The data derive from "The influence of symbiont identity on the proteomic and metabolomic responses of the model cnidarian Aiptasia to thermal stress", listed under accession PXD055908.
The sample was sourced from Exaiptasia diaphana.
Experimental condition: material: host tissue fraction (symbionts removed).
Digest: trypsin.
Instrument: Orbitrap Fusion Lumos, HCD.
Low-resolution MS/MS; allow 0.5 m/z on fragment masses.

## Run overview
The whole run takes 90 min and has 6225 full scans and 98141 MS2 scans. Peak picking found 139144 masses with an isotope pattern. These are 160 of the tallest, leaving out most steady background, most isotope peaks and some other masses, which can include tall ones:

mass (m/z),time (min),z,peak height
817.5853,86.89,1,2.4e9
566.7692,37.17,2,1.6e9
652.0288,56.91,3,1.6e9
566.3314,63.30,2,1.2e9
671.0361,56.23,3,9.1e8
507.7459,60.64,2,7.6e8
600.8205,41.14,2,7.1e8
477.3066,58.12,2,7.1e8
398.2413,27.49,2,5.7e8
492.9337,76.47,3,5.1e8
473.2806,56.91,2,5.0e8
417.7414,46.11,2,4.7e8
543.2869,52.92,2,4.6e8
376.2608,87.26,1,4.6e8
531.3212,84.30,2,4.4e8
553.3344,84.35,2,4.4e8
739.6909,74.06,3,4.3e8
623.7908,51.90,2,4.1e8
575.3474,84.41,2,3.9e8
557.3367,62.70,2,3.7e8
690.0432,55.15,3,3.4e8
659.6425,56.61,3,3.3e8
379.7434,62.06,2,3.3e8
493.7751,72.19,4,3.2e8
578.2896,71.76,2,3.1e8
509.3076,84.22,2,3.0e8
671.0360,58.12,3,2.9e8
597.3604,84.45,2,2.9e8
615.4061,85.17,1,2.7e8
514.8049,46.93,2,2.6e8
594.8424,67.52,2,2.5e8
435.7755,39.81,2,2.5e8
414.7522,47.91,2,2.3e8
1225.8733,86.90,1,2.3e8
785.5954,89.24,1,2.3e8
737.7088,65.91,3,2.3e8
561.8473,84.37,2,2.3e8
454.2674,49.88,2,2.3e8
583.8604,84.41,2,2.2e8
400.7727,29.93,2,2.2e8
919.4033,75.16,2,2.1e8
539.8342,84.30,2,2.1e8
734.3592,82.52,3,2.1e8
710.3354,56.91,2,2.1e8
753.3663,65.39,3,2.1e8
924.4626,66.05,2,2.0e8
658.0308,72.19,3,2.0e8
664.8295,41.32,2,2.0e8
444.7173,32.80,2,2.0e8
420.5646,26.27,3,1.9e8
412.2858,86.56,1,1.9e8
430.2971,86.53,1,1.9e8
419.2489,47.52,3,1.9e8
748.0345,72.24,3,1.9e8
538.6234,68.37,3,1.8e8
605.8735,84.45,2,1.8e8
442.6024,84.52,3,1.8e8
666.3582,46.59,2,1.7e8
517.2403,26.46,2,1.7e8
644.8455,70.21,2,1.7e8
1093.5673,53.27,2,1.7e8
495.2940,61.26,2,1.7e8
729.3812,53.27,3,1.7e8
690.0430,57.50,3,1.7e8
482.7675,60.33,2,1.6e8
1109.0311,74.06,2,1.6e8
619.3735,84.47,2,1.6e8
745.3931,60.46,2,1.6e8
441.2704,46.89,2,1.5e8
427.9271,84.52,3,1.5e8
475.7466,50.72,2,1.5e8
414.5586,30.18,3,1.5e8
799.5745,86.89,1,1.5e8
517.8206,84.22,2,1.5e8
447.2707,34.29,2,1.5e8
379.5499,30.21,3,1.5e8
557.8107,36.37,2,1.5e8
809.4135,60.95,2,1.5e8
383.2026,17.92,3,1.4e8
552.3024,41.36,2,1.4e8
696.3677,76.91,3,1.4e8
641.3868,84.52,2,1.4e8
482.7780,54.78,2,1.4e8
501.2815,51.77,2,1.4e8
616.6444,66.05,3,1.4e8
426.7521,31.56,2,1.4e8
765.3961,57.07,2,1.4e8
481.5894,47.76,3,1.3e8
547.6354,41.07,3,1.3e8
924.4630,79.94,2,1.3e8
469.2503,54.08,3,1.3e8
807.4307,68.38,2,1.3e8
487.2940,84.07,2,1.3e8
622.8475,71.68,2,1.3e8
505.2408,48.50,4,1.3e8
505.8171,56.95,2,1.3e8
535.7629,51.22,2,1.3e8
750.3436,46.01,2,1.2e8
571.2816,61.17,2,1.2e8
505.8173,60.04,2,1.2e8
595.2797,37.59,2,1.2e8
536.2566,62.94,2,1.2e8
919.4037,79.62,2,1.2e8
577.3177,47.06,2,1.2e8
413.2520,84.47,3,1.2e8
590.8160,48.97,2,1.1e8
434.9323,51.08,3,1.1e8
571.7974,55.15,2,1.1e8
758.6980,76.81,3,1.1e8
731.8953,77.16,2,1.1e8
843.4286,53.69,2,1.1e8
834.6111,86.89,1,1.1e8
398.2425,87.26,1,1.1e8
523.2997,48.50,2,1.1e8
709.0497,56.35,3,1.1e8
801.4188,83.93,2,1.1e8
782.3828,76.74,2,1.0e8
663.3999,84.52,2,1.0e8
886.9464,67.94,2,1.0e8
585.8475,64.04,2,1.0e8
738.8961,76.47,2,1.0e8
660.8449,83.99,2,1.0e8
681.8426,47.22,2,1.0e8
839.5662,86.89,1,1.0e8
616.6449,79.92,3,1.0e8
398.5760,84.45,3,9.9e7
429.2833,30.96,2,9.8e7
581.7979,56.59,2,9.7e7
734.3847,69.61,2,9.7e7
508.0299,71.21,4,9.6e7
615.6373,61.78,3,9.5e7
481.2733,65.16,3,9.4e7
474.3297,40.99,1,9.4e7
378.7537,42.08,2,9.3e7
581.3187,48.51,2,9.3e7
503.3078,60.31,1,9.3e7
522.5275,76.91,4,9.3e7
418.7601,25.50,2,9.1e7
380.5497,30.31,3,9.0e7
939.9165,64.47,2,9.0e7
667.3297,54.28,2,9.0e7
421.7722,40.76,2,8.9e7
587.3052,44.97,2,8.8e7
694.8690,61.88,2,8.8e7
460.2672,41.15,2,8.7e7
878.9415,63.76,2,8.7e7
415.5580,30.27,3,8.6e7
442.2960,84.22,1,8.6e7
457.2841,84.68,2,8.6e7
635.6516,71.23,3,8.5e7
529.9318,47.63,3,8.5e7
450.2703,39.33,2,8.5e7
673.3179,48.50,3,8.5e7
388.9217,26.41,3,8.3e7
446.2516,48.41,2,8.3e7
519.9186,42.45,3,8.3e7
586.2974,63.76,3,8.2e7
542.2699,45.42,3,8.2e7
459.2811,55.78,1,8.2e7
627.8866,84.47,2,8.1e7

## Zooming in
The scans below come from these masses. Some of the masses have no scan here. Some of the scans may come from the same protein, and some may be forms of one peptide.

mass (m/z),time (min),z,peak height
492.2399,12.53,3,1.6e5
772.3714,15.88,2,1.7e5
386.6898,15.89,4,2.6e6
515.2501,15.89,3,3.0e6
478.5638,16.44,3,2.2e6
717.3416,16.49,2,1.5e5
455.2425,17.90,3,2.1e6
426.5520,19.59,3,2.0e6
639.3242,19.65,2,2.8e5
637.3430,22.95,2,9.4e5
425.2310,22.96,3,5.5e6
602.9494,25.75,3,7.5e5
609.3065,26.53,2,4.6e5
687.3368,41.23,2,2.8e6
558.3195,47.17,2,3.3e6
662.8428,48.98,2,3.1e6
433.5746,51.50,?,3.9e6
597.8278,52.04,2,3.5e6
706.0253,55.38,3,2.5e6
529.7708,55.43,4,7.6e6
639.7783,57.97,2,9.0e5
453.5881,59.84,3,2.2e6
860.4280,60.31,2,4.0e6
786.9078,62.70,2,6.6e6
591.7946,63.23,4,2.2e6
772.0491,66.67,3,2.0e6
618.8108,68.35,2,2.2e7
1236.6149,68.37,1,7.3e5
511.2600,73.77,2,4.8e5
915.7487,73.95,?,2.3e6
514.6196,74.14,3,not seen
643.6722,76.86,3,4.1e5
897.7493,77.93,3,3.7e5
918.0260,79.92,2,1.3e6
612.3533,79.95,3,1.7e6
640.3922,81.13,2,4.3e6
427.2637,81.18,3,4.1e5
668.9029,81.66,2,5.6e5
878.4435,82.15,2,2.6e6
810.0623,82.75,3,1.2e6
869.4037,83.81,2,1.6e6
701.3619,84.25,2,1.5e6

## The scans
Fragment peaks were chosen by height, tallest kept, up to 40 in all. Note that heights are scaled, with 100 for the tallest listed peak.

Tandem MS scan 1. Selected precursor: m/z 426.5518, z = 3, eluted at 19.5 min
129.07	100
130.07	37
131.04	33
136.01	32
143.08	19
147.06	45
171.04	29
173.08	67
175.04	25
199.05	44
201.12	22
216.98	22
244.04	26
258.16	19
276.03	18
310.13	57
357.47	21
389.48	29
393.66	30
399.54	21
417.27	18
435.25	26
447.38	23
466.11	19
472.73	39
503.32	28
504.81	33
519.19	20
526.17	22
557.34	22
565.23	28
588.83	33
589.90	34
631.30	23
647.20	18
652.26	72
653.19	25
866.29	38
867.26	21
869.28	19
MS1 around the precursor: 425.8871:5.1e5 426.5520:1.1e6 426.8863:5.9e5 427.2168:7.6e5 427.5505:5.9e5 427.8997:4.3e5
Call: VPTNPDKTDYK
Posterior probability: 99%
Source protein: Uncharacterized protein (A0A913XHY4)
Annotation: 147.06: y1, 310.13: y2, 526.17: y4, 866.29: y7, 589.90: y10++, 393.66: y10+++, 129.07: y1-H2O, 557.34: b10-H2O++, 136.01: imm(Y), 867.26: y7 13C

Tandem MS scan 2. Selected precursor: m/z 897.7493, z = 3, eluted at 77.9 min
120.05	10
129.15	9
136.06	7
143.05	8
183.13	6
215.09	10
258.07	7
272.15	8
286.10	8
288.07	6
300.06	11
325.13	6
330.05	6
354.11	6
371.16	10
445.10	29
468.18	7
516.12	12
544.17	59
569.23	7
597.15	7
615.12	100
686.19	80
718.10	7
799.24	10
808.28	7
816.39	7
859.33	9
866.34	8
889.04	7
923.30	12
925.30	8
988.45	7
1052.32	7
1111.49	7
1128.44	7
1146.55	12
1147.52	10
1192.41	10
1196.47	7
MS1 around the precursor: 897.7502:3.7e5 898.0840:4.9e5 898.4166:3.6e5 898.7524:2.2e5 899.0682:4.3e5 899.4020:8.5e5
Call: EAGIDYPIQTFSIGM[Oxidation]EGSTDVM[Oxidation]AAR
Posterior probability: 90%
Source protein: Asparagine synthetase [glutamine-hydrolyzing] (A0A913Y1E9)
Annotation: 866.34: y8, 923.30: y9, 1052.32: y10, 258.07: b3, 371.16: b4, 325.13: b6++, 859.33: b8, 300.06: y3-NH3, 183.13: b2-H2O, 354.11: b4-NH3, 468.18: b5-H2O, 120.05: imm(F), 136.06: imm(Y)

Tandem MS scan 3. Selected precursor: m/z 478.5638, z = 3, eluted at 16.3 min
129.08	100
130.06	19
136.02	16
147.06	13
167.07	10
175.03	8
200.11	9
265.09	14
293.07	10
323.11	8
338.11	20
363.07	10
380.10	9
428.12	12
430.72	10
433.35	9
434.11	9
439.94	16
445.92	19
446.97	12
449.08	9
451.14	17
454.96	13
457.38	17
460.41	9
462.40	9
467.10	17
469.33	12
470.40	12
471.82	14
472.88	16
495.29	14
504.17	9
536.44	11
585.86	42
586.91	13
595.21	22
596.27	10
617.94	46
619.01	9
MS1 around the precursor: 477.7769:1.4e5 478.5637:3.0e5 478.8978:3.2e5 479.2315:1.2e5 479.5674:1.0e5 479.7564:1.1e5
Call: AKYEEAM[Oxidation]KEYR
Posterior probability: 99%
Source protein: HMG box domain-containing protein (A0A913YRI9)
Annotation: 175.03: y1, 338.11: y2, 467.10: y3, 595.21: y4, 471.82: y7++, 536.44: y8++, 617.94: y9++, 200.11: b2, 363.07: b3, 136.02: imm(Y), 596.27: y4 13C

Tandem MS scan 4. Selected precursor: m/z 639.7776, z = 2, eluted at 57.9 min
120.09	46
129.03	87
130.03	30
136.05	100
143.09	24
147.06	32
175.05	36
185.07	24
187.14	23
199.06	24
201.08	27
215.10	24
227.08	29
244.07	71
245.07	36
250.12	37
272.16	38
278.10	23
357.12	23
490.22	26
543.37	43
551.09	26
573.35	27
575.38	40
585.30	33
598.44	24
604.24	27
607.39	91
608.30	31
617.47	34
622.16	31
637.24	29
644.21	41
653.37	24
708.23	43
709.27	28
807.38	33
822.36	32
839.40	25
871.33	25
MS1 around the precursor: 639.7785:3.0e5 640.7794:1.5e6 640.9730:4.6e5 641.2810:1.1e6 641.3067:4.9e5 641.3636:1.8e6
Call: EDYYAM[Oxidation]FAPR
Posterior probability: 99%
Source protein: LIM zinc-binding domain-containing protein (A0A913XJM9)
Annotation: 175.05: y1, 272.16: y2, 490.22: y4, 637.24: y5, 708.23: y6, 871.33: y7, 575.38: y9++, 227.08: b2-H2O, 120.09: imm(F), 136.05: imm(Y)

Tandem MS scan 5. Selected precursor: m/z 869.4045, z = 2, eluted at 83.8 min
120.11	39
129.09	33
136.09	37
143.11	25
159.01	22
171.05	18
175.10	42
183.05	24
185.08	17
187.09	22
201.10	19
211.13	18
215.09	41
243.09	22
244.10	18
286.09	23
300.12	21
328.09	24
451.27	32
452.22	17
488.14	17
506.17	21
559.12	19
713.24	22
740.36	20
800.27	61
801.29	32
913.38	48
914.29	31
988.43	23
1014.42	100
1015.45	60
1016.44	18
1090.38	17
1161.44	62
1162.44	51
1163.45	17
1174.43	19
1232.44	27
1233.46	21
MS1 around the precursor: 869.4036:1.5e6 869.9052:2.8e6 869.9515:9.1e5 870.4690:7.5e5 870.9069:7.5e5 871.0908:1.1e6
Call: TSDSDAFTLSFDYIR
Posterior probability: 99%
Source protein: Uncharacterized protein (A0A913XVE2)
Annotation: 175.10: y1, 451.27: y3, 713.24: y5, 800.27: y6, 913.38: y7, 1014.42: y8, 1161.44: y9, 1232.44: y10, 506.17: b5, 171.05: b2-H2O, 286.09: b3-H2O, 488.14: b5-H2O, 559.12: b6-H2O, 120.11: imm(F), 136.09: imm(Y), 801.29: y6 13C, 914.29: y7 13C, 1015.45: y8 13C, 1162.44: y9 13C, 1233.46: y10 13C

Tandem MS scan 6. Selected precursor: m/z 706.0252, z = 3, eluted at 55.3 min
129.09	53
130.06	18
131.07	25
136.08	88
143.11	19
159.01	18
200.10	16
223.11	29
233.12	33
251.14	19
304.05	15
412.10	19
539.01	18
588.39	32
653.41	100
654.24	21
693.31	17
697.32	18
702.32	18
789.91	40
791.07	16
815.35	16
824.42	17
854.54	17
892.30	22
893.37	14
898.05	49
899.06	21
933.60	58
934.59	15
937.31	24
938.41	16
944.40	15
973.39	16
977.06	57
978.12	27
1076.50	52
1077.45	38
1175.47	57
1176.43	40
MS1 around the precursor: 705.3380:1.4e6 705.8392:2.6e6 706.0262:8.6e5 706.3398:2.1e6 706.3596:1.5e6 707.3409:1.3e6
Call: YSASEGDDSKPVELILHGAK
Posterior probability: 90%
Source protein: Uncharacterized protein (A0A913XHY4)
Annotation: 412.10: y4, 1076.50: y10, 539.01: y10++, 789.91: y15++, 854.54: y16++, 898.05: y17++, 933.60: y18++, 977.06: y19++, 251.14: b2, 129.09: y1-H2O, 200.10: y2-H2O, 304.05: b3-H2O, 223.11: a2, 136.08: imm(Y), 1077.45: y10 13C

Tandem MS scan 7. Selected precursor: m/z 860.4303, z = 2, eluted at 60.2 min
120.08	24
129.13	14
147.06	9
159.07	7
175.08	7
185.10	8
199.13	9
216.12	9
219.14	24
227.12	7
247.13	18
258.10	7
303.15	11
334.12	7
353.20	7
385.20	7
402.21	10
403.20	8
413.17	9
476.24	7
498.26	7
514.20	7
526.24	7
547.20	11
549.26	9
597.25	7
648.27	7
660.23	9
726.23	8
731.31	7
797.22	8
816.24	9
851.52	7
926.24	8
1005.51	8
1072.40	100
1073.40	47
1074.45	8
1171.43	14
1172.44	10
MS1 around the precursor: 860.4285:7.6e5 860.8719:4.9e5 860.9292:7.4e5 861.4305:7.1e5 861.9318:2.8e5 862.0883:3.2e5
Call: FVSSQVPDEALAEAEK
Posterior probability: 99%
Source protein: Asparagine synthetase [glutamine-hydrolyzing] (A0A913Y1E9)
Annotation: 147.06: y1, 476.24: y4, 547.20: y5, 660.23: y6, 731.31: y7, 1072.40: y10, 1171.43: y11, 247.13: b2, 334.12: b3, 549.26: b5, 648.27: b6, 129.13: y1-H2O, 258.10: y2-H2O, 219.14: a2, 851.52: prec-H2O++, 1073.40: y10 13C, 1172.44: y11 13C

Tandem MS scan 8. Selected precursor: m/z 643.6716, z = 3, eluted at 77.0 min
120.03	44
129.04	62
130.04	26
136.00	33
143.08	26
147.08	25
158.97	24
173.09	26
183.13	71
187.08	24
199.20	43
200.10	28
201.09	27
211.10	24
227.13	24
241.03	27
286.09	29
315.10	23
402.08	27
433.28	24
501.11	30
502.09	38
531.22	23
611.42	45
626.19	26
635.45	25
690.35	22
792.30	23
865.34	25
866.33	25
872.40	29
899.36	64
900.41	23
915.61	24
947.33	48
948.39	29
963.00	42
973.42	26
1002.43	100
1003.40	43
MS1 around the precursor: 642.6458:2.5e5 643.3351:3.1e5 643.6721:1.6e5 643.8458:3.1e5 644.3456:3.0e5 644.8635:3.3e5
Call: VTDAYSTVLLDLGKYDR
Posterior probability: 25%
Source protein: Uncharacterized protein (A0A913YRV7), if the peptide is right
Annotation: 227.13: y3++, 690.35: y12++, 865.34: y15++, 915.61: y16++, 183.13: b2-H2O, 173.09: a2, 136.00: imm(Y)

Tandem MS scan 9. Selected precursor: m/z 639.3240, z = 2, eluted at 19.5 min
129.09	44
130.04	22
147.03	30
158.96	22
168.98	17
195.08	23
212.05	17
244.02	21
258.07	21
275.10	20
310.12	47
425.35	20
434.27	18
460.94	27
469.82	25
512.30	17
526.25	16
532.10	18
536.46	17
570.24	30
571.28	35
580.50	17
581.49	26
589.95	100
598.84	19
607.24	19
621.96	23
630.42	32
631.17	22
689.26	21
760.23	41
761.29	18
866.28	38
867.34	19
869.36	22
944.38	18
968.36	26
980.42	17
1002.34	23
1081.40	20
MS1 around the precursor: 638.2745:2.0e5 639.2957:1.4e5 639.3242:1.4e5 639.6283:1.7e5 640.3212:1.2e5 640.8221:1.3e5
Same neutral mass as scan 1, at another charge and at about the same time. The peaks in common include scan 1's y1, y2, y4, y7 and y10++.
Call: VPTNPDKTDYK
Posterior probability: 99%
Source protein: Uncharacterized protein (A0A913XHY4)
Annotation: 147.03: y1, 310.12: y2, 526.25: y4, 866.28: y7, 980.42: y8, 1081.40: y9, 589.95: y10++, 968.36: b9, 129.09: y1-H2O, 607.24: b6-NH3, 168.98: a2, 630.42: prec-H2O++, 867.34: y7 13C

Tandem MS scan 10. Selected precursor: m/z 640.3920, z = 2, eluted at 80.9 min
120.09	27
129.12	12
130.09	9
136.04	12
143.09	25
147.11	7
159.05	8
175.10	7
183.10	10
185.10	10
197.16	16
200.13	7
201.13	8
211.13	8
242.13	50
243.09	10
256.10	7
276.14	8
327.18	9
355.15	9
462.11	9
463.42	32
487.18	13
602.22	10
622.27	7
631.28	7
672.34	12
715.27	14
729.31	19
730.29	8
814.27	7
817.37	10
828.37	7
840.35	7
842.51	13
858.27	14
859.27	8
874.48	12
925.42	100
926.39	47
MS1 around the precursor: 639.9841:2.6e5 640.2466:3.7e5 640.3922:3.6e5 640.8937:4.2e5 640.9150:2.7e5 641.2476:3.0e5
Call: AAVIPLLDLAQR
Posterior probability: 99%
Source protein: NADH dehydrogenase [ubiquinone] flavoprotein 2, mitochondrial (A0A913WUM1)
Annotation: 175.10: y1, 487.18: y4, 602.22: y5, 715.27: y6, 828.37: y7, 925.42: y8, 463.42: y8++, 143.09: b2, 242.13: b3, 355.15: b4, 327.18: a4, 631.28: prec-H2O++, 926.39: y8 13C

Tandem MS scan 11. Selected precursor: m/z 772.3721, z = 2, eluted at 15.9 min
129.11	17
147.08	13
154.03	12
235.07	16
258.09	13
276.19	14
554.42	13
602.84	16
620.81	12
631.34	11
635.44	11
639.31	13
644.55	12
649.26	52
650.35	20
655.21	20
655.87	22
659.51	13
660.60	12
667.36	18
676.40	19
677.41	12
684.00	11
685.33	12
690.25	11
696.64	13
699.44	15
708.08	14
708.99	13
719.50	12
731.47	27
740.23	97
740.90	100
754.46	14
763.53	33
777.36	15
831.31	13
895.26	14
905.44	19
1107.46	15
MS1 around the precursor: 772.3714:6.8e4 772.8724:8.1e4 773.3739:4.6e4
Call: SM[Oxidation]SDSDKKPYLEK
Posterior probability: 99%
Source protein: HMG box domain-containing protein (A0A913YRI9)
Annotation: 147.08: y1, 276.19: y2, 649.26: y5, 777.36: y6, 905.44: y7, 1107.46: y9, 554.42: y9++, 655.21: y11++, 235.07: b2, 895.26: b8, 699.44: b12++, 129.11: y1-H2O, 258.09: y2-H2O, 631.34: y5-H2O, 602.84: y10-H2O++, 763.53: prec-H2O++, 650.35: y5 13C

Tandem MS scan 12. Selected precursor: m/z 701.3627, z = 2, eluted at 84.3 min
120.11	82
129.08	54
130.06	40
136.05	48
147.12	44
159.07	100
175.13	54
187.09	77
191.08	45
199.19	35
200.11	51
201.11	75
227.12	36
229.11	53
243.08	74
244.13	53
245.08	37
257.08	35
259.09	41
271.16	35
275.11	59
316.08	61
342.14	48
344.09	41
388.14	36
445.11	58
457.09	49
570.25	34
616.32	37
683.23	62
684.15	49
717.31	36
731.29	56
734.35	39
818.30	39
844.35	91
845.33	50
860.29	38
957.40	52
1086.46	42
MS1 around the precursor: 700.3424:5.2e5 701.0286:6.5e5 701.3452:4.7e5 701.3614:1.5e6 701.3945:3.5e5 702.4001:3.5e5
Call: DAEEIIDDLIAGK
Posterior probability: 98%
Source protein: NADH dehydrogenase [ubiquinone] flavoprotein 2, mitochondrial (A0A913WUM1)
Annotation: 147.12: y1, 275.11: y3, 388.14: y4, 616.32: y6, 731.29: y7, 844.35: y8, 957.40: y9, 1086.46: y10, 187.09: b2, 316.08: b3, 445.11: b4, 129.08: y1-H2O, 257.08: y3-H2O, 159.07: a2, 845.33: y8 13C

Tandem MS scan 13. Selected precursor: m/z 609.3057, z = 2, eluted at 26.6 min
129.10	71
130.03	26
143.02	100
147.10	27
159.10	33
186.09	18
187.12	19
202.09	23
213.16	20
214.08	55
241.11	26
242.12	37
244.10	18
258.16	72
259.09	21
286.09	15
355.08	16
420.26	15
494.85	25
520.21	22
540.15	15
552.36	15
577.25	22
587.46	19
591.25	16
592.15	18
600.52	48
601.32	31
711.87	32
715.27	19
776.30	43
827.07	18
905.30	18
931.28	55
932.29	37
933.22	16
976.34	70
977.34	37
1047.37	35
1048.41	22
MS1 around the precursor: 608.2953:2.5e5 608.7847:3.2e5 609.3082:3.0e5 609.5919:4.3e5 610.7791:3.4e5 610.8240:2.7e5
Call: none found

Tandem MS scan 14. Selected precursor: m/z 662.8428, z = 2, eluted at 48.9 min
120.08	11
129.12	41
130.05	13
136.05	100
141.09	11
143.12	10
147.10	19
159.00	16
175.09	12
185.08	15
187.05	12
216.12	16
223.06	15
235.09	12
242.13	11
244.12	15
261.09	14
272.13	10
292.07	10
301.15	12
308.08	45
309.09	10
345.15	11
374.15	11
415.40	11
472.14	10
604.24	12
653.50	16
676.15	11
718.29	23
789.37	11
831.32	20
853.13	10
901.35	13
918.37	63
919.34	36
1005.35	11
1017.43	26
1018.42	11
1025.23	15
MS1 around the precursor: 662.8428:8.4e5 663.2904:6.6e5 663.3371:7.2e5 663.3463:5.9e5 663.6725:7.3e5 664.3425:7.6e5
Call: SGYVSLNTELNK
Posterior probability: 99%
Source protein: glucose-6-phosphate dehydrogenase (NADP(+)) (A0A913XSL9)
Annotation: 147.10: y1, 261.09: y2, 374.15: y3, 604.24: y5, 718.29: y6, 831.32: y7, 918.37: y8, 1017.43: y9, 308.08: b3, 129.12: y1-H2O, 244.12: y2-NH3, 901.35: y8-NH3, 136.05: imm(Y), 919.34: y8 13C, 1018.42: y9 13C

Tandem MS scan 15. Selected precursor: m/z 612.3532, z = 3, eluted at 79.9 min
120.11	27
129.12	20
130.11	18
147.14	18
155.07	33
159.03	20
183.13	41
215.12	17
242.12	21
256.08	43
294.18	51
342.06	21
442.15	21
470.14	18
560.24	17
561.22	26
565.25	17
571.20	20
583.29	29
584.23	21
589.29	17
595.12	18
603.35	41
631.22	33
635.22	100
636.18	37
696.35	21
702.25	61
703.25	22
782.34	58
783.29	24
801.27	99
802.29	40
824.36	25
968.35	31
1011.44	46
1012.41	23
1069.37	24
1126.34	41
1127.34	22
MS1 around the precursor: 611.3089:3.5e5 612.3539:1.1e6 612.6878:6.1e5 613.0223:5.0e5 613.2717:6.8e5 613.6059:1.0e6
Call: ELIQVLQPIVAAQQER
Posterior probability: 90%
Source protein: Tryptophan--tRNA ligase, cytoplasmic (A0A913XCH3)
Annotation: 560.24: y4, 631.22: y5, 702.25: y6, 801.27: y7, 1011.44: y9, 583.29: b5, 696.35: b6, 824.36: b7, 603.35: b11++, 561.22: y10-H2O++, 565.25: b5-H2O, 215.12: a2, 703.25: y6 13C, 802.29: y7 13C, 1012.41: y9 13C

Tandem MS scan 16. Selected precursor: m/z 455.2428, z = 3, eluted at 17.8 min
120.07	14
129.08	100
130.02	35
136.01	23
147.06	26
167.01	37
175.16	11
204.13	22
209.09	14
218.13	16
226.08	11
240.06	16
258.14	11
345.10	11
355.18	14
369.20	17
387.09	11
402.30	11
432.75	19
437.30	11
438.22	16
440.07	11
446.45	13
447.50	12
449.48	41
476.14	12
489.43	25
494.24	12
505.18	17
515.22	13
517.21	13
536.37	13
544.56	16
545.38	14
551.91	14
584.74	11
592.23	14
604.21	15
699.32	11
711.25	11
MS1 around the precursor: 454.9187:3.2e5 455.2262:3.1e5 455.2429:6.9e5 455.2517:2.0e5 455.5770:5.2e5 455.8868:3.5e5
Call: EKEPYLKEEAK
Posterior probability: 99%
Source protein: HMG box domain-containing protein (A0A913YRI9)
Annotation: 147.06: y1, 218.13: y2, 476.14: y4, 604.21: y5, 489.43: y8++, 258.14: b2, 387.09: b3, 129.08: y1-H2O, 369.20: b3-H2O, 240.06: b2-H2O or y6+++, 449.48: prec-H2O+++, 136.01: imm(Y)

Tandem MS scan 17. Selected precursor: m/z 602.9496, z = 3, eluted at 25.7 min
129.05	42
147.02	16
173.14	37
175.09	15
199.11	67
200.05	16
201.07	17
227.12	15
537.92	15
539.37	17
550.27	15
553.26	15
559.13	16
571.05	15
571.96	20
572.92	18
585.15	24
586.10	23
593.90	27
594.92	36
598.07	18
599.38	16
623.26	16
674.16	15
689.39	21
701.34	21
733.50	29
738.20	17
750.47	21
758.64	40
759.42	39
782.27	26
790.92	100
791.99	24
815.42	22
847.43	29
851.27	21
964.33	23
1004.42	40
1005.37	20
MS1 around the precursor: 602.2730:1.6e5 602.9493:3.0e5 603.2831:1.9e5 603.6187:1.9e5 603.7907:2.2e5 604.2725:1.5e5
Call: IIDSNNNGKLDGDEM[Oxidation]R
Posterior probability: 99%
Source protein: EF-hand domain-containing protein (A0A913YYZ9)
Annotation: 175.09: y1, 623.26: y5, 738.20: y6, 851.27: y7, 733.50: y13++, 790.92: y14++, 847.43: y15++, 227.12: b2, 199.11: a2

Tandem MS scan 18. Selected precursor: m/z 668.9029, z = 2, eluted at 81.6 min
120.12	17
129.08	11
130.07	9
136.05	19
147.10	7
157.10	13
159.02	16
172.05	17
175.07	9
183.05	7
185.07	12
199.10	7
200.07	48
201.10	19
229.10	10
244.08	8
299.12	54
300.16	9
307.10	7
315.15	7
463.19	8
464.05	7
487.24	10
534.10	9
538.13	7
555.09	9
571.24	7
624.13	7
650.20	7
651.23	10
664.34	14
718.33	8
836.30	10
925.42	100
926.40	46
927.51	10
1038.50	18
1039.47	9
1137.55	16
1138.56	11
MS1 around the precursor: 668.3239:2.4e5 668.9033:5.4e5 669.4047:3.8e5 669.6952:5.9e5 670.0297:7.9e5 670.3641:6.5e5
Relative to scan 10, this peptide measures about 57.02 Da heavier. The peaks in common include that scan's y1, y4, y8 and y8++. Shifted by that mass: that scan's b2 to 200.07, b3 to 299.12.
Call: [Carbamidomethyl]-AAVIPLLDLAQR
Posterior probability: 85%
Source protein: NADH dehydrogenase [ubiquinone] flavoprotein 2, mitochondrial (A0A913WUM1)
Annotation: 175.07: y1, 487.24: y4, 925.42: y8, 463.19: y8++, 1038.50: y9, 1137.55: y10, 129.08: b1, 200.07: b2, 299.12: b3, 157.10: y1-H2O, 183.05: b2-NH3, 718.33: b7-NH3, 172.05: a2, 926.40: y8 13C, 1039.47: y9 13C, 1138.56: y10 13C

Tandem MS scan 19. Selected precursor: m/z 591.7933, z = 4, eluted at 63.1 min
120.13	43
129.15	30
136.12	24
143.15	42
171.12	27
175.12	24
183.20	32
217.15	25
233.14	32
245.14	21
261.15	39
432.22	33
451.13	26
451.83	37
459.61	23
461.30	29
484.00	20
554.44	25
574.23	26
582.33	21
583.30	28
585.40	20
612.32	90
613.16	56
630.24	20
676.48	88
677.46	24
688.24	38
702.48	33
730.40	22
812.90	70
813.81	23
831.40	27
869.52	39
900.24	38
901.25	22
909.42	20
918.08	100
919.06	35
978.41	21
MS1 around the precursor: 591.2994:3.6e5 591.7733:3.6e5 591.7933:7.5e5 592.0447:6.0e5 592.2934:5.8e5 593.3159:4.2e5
Call: DSEKNNPDIPFEFTAENLKR
Posterior probability: 99%
Source protein: NADH dehydrogenase [ubiquinone] flavoprotein 2, mitochondrial (A0A913WUM1)
Annotation: 175.12: y1, 730.40: y6, 831.40: y7, 978.41: y8, 554.44: y9++, 676.48: y11++, 574.23: b5, 688.24: b6, 900.24: b8, 918.08: b16++, 451.13: b8++ or y11+++, 120.13: imm(F), 901.25: b8 13C

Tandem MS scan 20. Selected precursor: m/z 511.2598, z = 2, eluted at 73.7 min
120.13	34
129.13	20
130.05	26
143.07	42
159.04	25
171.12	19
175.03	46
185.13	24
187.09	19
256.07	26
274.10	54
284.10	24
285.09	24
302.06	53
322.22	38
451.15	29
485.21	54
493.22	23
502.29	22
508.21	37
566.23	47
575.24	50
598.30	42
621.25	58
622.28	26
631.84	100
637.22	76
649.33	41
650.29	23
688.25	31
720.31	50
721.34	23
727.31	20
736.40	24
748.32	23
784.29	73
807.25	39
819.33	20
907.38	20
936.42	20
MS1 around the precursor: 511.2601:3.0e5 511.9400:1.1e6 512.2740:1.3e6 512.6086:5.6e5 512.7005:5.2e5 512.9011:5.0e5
Call: DWVLGEFR
Posterior probability: 99%
Source protein: RNA helicase (A0A913XWY2)
Annotation: 175.03: y1, 322.22: y2, 451.15: y3, 508.21: y4, 621.25: y5, 720.31: y6, 302.06: b2, 284.10: b2-H2O, 274.10: a2, 819.33: a7, 502.29: prec-H2O++, 120.13: imm(F), 159.04: imm(W), 622.28: y5 13C, 721.34: y6 13C

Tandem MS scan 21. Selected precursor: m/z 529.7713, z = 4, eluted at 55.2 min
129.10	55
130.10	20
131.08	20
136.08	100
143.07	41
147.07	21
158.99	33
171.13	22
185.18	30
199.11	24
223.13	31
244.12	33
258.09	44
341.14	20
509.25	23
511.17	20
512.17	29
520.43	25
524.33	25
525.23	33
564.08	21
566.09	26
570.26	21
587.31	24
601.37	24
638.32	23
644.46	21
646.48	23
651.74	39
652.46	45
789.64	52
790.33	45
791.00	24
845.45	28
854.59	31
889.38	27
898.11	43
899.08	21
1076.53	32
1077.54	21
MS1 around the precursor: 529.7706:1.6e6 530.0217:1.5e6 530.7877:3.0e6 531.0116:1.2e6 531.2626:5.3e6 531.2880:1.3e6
Same neutral mass as scan 6, at another charge and at about the same time. The peaks in common include scan 6's y10, y15++, y16++ and y17++.
Call: YSASEGDDSKPVELILHGAK
Posterior probability: 90%
Source protein: Uncharacterized protein (A0A913XHY4)
Annotation: 147.07: y1, 525.23: y5, 638.32: y6, 1076.53: y10, 646.48: y12++, 789.64: y15++, 854.59: y16++, 570.26: y16+++, 898.11: y17++, 651.74: y19+++, 129.10: y1-H2O, 845.45: y16-H2O++, 223.13: a2, 512.17: b10-NH3++ or b10-H2O++, 136.08: imm(Y), 1077.54: y10 13C

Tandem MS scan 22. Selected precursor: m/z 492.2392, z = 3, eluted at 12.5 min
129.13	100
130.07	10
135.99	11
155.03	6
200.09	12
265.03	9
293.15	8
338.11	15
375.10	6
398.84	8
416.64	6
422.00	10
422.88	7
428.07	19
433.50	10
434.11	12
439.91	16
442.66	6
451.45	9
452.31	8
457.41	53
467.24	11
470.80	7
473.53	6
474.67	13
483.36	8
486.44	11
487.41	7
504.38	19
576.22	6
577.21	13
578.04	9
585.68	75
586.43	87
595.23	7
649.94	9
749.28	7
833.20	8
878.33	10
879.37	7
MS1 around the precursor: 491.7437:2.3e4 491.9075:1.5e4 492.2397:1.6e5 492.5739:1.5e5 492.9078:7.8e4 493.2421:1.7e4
Call: AKYEE[Carbamidomethyl]AMKEYR
Posterior probability: 20%
Competing matches: AKYE[Carbamidomethyl]EAMKEYR (15%)
Source protein: HMG box domain-containing protein (A0A913YRI9), if the peptide is right
Annotation (first sequence): 338.11: y2, 467.24: y3, 595.23: y4, 200.09: b2, 749.28: b6, 375.10: b6++, 577.21: y4-H2O, 483.36: y7-H2O++, 486.44: prec-H2O+++, 135.99: imm(Y)

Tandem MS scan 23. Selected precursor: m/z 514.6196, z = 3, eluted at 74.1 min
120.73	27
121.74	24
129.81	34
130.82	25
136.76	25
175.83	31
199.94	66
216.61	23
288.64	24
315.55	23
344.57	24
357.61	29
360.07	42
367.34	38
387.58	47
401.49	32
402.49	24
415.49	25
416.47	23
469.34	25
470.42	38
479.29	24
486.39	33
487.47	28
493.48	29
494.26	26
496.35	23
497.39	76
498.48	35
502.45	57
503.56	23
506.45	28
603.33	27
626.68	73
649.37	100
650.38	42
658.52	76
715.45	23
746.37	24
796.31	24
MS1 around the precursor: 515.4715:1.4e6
Call: LLKDLYM[Oxidation]FDVLR
Posterior probability: 99%
Source protein: Asparagine synthetase [glutamine-hydrolyzing] (A0A913Y1E9)
Annotation: 387.58: y3, 502.45: y4, 649.37: y5, 658.52: y10++, 470.42: b4, 746.37: b6, 503.56: y4 13C, 650.38: y5 13C

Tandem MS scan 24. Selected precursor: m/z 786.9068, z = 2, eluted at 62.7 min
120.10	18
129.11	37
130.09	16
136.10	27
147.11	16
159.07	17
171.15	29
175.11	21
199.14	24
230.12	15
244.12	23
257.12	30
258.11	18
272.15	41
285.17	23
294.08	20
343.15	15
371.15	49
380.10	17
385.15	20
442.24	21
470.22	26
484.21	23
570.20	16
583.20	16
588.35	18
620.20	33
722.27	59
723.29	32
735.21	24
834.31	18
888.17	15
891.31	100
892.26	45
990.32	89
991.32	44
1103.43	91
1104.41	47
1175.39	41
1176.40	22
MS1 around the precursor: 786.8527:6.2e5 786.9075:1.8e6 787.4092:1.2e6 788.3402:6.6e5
Call: VVDGVIVGVDVC[Carbamidomethyl]GER
Posterior probability: 99%
Source protein: Uncharacterized protein (A0A913XHY4)
Annotation: 175.11: y1, 620.20: y5, 735.21: y6, 834.31: y7, 891.31: y8, 990.32: y9, 1103.43: y10, 199.14: b2, 371.15: b4, 470.22: b5, 583.20: b6, 171.15: a2, 343.15: a4, 442.24: a5, 892.26: y8 13C, 991.32: y9 13C, 1104.41: y10 13C

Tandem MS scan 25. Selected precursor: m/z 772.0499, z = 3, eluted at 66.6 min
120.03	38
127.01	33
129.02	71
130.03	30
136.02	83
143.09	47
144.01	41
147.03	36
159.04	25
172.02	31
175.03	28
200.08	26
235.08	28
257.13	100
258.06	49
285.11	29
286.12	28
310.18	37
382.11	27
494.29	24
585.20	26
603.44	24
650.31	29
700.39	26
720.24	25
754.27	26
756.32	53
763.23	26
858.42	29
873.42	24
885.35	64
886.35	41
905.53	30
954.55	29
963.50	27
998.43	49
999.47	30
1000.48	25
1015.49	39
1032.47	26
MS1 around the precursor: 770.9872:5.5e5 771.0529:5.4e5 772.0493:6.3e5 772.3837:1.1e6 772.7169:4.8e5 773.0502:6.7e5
Call: [Carbamidomethyl]-NLNAKPTDEEM[Oxidation]LEVYALYK
Posterior probability: 85%
Source protein: ACB domain-containing protein (A0A913WRU8)
Annotation: 147.03: y1, 310.18: y2, 494.29: y4, 756.32: y6, 885.35: y7, 998.43: y8, 1015.49: y17++, 172.02: b1, 285.11: b2, 200.08: b3++, 585.20: b10++, 129.02: y1-H2O, 382.11: b3-NH3, 257.13: a2, 136.02: imm(Y), 886.35: y7 13C, 999.47: y8 13C

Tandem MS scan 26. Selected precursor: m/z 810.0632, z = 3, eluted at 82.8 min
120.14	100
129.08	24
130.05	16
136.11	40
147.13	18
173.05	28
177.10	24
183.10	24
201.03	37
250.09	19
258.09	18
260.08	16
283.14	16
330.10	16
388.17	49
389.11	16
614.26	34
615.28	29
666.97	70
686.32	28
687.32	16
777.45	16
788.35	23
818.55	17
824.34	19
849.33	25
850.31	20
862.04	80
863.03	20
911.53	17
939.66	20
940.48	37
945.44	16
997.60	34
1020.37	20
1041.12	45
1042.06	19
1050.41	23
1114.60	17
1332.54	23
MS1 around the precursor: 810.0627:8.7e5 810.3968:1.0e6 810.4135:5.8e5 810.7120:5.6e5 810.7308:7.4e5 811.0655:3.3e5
Call: EAFSDGVSSTDPGKSWFEILQK
Posterior probability: 99%
Source protein: Asparagine synthetase [glutamine-hydrolyzing] (A0A913Y1E9)
Annotation: 147.13: y1, 388.17: y3, 777.45: y6, 1050.41: y8, 1332.54: y11, 666.97: y11++, 818.55: y14++, 862.04: y15++, 911.53: y16++, 940.48: y17++, 997.60: y18++, 1041.12: y19++, 1114.60: y20++, 201.03: b2, 129.08: y1-H2O, 258.09: y2-NH3, 945.44: y7-H2O, 183.10: b2-H2O, 330.10: b3-H2O, 173.05: a2, 120.14: imm(F), 389.11: y3 13C

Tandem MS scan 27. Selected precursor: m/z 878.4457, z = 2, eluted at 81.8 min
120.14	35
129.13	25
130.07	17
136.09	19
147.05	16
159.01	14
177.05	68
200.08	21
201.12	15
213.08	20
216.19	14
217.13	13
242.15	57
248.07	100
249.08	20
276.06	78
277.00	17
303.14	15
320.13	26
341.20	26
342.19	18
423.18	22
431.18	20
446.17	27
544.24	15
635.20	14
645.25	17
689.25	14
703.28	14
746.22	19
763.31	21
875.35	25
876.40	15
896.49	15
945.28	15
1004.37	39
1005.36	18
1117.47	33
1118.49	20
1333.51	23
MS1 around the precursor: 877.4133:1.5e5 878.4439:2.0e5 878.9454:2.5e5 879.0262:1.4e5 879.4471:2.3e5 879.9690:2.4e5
Call: [Carbamidomethyl]-FAFSELEETTIQGVK
Posterior probability: 65%
Source protein: Uncharacterized protein (A0A913XVE2), if the peptide is right
Annotation: 147.05: y1, 303.14: y3, 431.18: y4, 544.24: y5, 645.25: y6, 746.22: y7, 875.35: y8, 1004.37: y9, 1117.47: y10, 1333.51: y12, 276.06: b2, 423.18: b3, 177.05: a1, 248.07: a2, 120.14: imm(F), 876.40: y8 13C, 1005.36: y9 13C, 1118.49: y10 13C

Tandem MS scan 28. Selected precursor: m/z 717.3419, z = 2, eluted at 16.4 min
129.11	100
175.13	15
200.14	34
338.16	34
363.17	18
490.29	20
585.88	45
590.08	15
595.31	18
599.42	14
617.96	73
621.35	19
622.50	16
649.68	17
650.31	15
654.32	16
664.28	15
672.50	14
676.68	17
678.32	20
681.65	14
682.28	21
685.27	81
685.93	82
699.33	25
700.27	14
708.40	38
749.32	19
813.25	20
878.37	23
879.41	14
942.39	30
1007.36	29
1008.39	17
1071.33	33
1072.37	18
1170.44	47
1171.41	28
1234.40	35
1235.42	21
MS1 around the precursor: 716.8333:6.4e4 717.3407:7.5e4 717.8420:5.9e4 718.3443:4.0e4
The same neutral mass as scan 3, at another charge and at about the same time. Recurring here: that scan's b2, b3, y1, y2, y4 and y9++.
Call: AKYEEAM[Oxidation]KEYR
Posterior probability: 99%
Source protein: HMG box domain-containing protein (A0A913YRI9)
Annotation: 175.13: y1, 338.16: y2, 595.31: y4, 813.25: y6, 942.39: y7, 1071.33: y8, 1234.40: y9, 617.96: y9++, 682.28: y10++, 200.14: b2, 363.17: b3, 621.35: b5, 664.28: a6, 708.40: prec-H2O++, 1072.37: y8 13C, 1235.42: y9 13C

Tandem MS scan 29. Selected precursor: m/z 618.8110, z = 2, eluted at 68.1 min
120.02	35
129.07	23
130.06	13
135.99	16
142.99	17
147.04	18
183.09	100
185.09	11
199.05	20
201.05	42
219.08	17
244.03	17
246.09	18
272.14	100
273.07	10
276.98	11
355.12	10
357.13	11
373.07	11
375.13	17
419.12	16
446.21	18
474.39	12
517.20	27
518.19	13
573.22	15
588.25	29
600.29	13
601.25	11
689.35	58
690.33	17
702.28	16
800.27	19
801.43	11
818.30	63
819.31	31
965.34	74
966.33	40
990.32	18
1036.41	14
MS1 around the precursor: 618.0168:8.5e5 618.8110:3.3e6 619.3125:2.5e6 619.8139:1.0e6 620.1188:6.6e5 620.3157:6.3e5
Call: [Acetyl]-SAAFETAAAEVK
Posterior probability: 99%
Source protein: ACB domain-containing protein (A0A913WRU8)
Annotation: 147.04: y1, 246.09: y2, 375.13: y3, 446.21: y4, 517.20: y5, 588.25: y6, 689.35: y7, 818.30: y8, 965.34: y9, 1036.41: y10, 201.05: b2, 272.14: b3, 419.12: b4, 129.07: y1-H2O, 357.13: y3-H2O, 183.09: b2-H2O, 702.28: b7-H2O, 244.03: a3, 120.02: imm(F), 690.33: y7 13C, 819.31: y8 13C, 966.33: y9 13C

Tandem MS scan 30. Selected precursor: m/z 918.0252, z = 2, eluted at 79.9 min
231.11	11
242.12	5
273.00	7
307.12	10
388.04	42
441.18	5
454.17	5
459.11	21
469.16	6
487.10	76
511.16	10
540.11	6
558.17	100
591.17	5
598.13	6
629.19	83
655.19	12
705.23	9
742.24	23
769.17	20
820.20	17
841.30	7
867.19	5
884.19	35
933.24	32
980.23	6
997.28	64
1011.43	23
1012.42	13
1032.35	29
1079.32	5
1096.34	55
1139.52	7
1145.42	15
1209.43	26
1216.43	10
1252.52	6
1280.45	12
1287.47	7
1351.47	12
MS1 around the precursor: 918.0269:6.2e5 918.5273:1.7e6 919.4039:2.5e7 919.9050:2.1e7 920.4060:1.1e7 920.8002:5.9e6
Call: ELIQVLQPIVAAQQER
Posterior probability: 90%
Source protein: Tryptophan--tRNA ligase, cytoplasmic (A0A913XCH3)
Annotation: 1011.43: y9, 1139.52: y10, 1252.52: y11, 1012.42: y9 13C

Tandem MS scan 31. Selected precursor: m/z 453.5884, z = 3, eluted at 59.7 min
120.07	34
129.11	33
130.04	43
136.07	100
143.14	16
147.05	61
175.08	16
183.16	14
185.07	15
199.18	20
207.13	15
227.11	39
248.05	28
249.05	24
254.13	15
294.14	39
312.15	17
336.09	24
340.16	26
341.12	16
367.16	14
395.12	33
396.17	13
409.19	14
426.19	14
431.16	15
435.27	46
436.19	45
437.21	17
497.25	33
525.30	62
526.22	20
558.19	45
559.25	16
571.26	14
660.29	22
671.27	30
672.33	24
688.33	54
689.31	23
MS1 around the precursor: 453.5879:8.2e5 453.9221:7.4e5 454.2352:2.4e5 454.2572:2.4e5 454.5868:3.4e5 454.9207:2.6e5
Call: RPLSAYLYFTK
Posterior probability: 99%
Source protein: HMG box domain-containing protein (A0A913YRI9)
Annotation: 147.05: y1, 248.05: y2, 395.12: y3, 558.19: y4, 671.27: y5, 497.25: y8++, 367.16: b3, 525.30: b5, 688.33: b6, 426.19: a4, 129.11: a1 or y1-H2O, 254.13: b2 or b5-H2O++, 120.07: imm(F), 136.07: imm(Y), 526.22: b5 13C, 559.25: y4 13C, 689.31: b6 13C

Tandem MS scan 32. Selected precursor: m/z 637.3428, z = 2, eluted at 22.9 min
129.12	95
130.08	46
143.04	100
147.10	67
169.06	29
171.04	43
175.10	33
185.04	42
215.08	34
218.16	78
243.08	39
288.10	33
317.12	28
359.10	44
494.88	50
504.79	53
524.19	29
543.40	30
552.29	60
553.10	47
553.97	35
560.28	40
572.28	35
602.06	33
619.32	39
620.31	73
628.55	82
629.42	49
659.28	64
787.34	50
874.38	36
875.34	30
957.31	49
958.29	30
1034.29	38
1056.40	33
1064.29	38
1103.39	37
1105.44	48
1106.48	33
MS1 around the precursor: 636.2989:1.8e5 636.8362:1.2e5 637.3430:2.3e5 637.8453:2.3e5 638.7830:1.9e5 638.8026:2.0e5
Call: GLDNSKVNEVAK
Posterior probability: 99%
Source protein: HMG box domain-containing protein (A0A913YRI9)
Annotation: 147.10: y1, 218.16: y2, 317.12: y3, 560.28: y5, 659.28: y6, 787.34: y7, 874.38: y8, 494.88: y9++, 1103.39: y10, 552.29: y10++, 171.04: b2, 957.31: b9, 1056.40: b10, 129.12: y1-H2O, 143.04: a2, 543.40: y10-H2O++ or y5-NH3, 628.55: prec-H2O++, 958.29: b9 13C

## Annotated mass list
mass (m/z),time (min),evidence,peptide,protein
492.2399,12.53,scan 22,AKYEE[Carbamidomethyl]AMKEYR (only a guess),"HMG box domain-containing protein (A0A913YRI9), if the peptide is right"
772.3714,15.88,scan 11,SM[Oxidation]SDSDKKPYLEK,HMG box domain-containing protein (A0A913YRI9)
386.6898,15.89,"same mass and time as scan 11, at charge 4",SM[Oxidation]SDSDKKPYLEK,HMG box domain-containing protein (A0A913YRI9)
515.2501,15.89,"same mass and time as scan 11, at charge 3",SM[Oxidation]SDSDKKPYLEK,HMG box domain-containing protein (A0A913YRI9)
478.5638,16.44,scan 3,AKYEEAM[Oxidation]KEYR,HMG box domain-containing protein (A0A913YRI9)
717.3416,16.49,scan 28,AKYEEAM[Oxidation]KEYR,HMG box domain-containing protein (A0A913YRI9)
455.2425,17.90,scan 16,EKEPYLKEEAK,HMG box domain-containing protein (A0A913YRI9)
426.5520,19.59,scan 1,VPTNPDKTDYK,Uncharacterized protein (A0A913XHY4)
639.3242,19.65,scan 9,VPTNPDKTDYK,Uncharacterized protein (A0A913XHY4)
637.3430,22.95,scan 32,GLDNSKVNEVAK,HMG box domain-containing protein (A0A913YRI9)
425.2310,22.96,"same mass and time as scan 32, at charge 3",GLDNSKVNEVAK,HMG box domain-containing protein (A0A913YRI9)
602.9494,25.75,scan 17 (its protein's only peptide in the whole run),IIDSNNNGKLDGDEM[Oxidation]R,EF-hand domain-containing protein (A0A913YYZ9) (rests on one peptide)
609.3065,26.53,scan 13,unknown,-
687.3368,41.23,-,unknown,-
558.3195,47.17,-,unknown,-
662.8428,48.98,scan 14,SGYVSLNTELNK,glucose-6-phosphate dehydrogenase (NADP(+)) (A0A913XSL9)
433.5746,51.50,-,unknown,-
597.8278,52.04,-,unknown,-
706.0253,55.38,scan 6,YSASEGDDSKPVELILHGAK,Uncharacterized protein (A0A913XHY4)
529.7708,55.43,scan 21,YSASEGDDSKPVELILHGAK,Uncharacterized protein (A0A913XHY4)
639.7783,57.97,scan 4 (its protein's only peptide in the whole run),EDYYAM[Oxidation]FAPR,LIM zinc-binding domain-containing protein (A0A913XJM9) (rests on one peptide)
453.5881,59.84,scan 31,RPLSAYLYFTK,HMG box domain-containing protein (A0A913YRI9)
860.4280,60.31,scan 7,FVSSQVPDEALAEAEK,Asparagine synthetase [glutamine-hydrolyzing] (A0A913Y1E9)
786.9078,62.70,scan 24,VVDGVIVGVDVC[Carbamidomethyl]GER,Uncharacterized protein (A0A913XHY4)
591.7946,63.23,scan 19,DSEKNNPDIPFEFTAENLKR,"NADH dehydrogenase [ubiquinone] flavoprotein 2, mitochondrial (A0A913WUM1)"
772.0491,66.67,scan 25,[Carbamidomethyl]-NLNAKPTDEEM[Oxidation]LEVYALYK,ACB domain-containing protein (A0A913WRU8)
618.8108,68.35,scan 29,[Acetyl]-SAAFETAAAEVK,ACB domain-containing protein (A0A913WRU8)
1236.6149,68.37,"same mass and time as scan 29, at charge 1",[Acetyl]-SAAFETAAAEVK,ACB domain-containing protein (A0A913WRU8)
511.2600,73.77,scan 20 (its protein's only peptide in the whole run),DWVLGEFR,RNA helicase (A0A913XWY2) (rests on one peptide)
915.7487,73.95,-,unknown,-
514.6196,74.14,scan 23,LLKDLYM[Oxidation]FDVLR,Asparagine synthetase [glutamine-hydrolyzing] (A0A913Y1E9)
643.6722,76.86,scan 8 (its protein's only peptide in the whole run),VTDAYSTVLLDLGKYDR (only a guess),"Uncharacterized protein (A0A913YRV7), if the peptide is right (rests on one peptide)"
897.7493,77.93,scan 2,EAGIDYPIQTFSIGM[Oxidation]EGSTDVM[Oxidation]AAR,Asparagine synthetase [glutamine-hydrolyzing] (A0A913Y1E9)
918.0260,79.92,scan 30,ELIQVLQPIVAAQQER,"Tryptophan--tRNA ligase, cytoplasmic (A0A913XCH3)"
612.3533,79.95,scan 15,ELIQVLQPIVAAQQER,"Tryptophan--tRNA ligase, cytoplasmic (A0A913XCH3)"
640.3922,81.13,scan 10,AAVIPLLDLAQR,"NADH dehydrogenase [ubiquinone] flavoprotein 2, mitochondrial (A0A913WUM1)"
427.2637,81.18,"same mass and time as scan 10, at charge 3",AAVIPLLDLAQR,"NADH dehydrogenase [ubiquinone] flavoprotein 2, mitochondrial (A0A913WUM1)"
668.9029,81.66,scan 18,[Carbamidomethyl]-AAVIPLLDLAQR,"NADH dehydrogenase [ubiquinone] flavoprotein 2, mitochondrial (A0A913WUM1)"
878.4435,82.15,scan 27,[Carbamidomethyl]-FAFSELEETTIQGVK (uncertain),"Uncharacterized protein (A0A913XVE2), if the peptide is right"
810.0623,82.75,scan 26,EAFSDGVSSTDPGKSWFEILQK,Asparagine synthetase [glutamine-hydrolyzing] (A0A913Y1E9)
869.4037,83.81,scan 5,TSDSDAFTLSFDYIR,Uncharacterized protein (A0A913XVE2)
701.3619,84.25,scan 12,DAEEIIDDLIAGK,"NADH dehydrogenase [ubiquinone] flavoprotein 2, mitochondrial (A0A913WUM1)"

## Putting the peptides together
- Scans 1, 6, 9, 21 and 24: 3 peptides of Uncharacterized protein (A0A913XHY4). These scans cover residues 36-66 and 81-95 of its 99 residues.
- Scans 2, 7, 23 and 26: 4 peptides of Asparagine synthetase [glutamine-hydrolyzing] (A0A913Y1E9). These scans cover residues 274-298, 391-402 and 466-503 of its 556 residues.
- Scans 3, 11, 16, 28, 31 and 32: 5 peptides of HMG box domain-containing protein (A0A913YRI9). These scans cover residues 35-45, 55-66, 74-86, 153-163 and 166-176 of its 231 residues. Scan 22 may belong here too.
- Scans 10, 12, 18 and 19: 3 peptides of NADH dehydrogenase [ubiquinone] flavoprotein 2, mitochondrial (A0A913WUM1). These scans cover residues 53-72, 87-98 and 211-223 of its 260 residues.
- Scans 25 and 29: 2 peptides of ACB domain-containing protein (A0A913WRU8). These scans cover residues 2-32 of its 87 residues.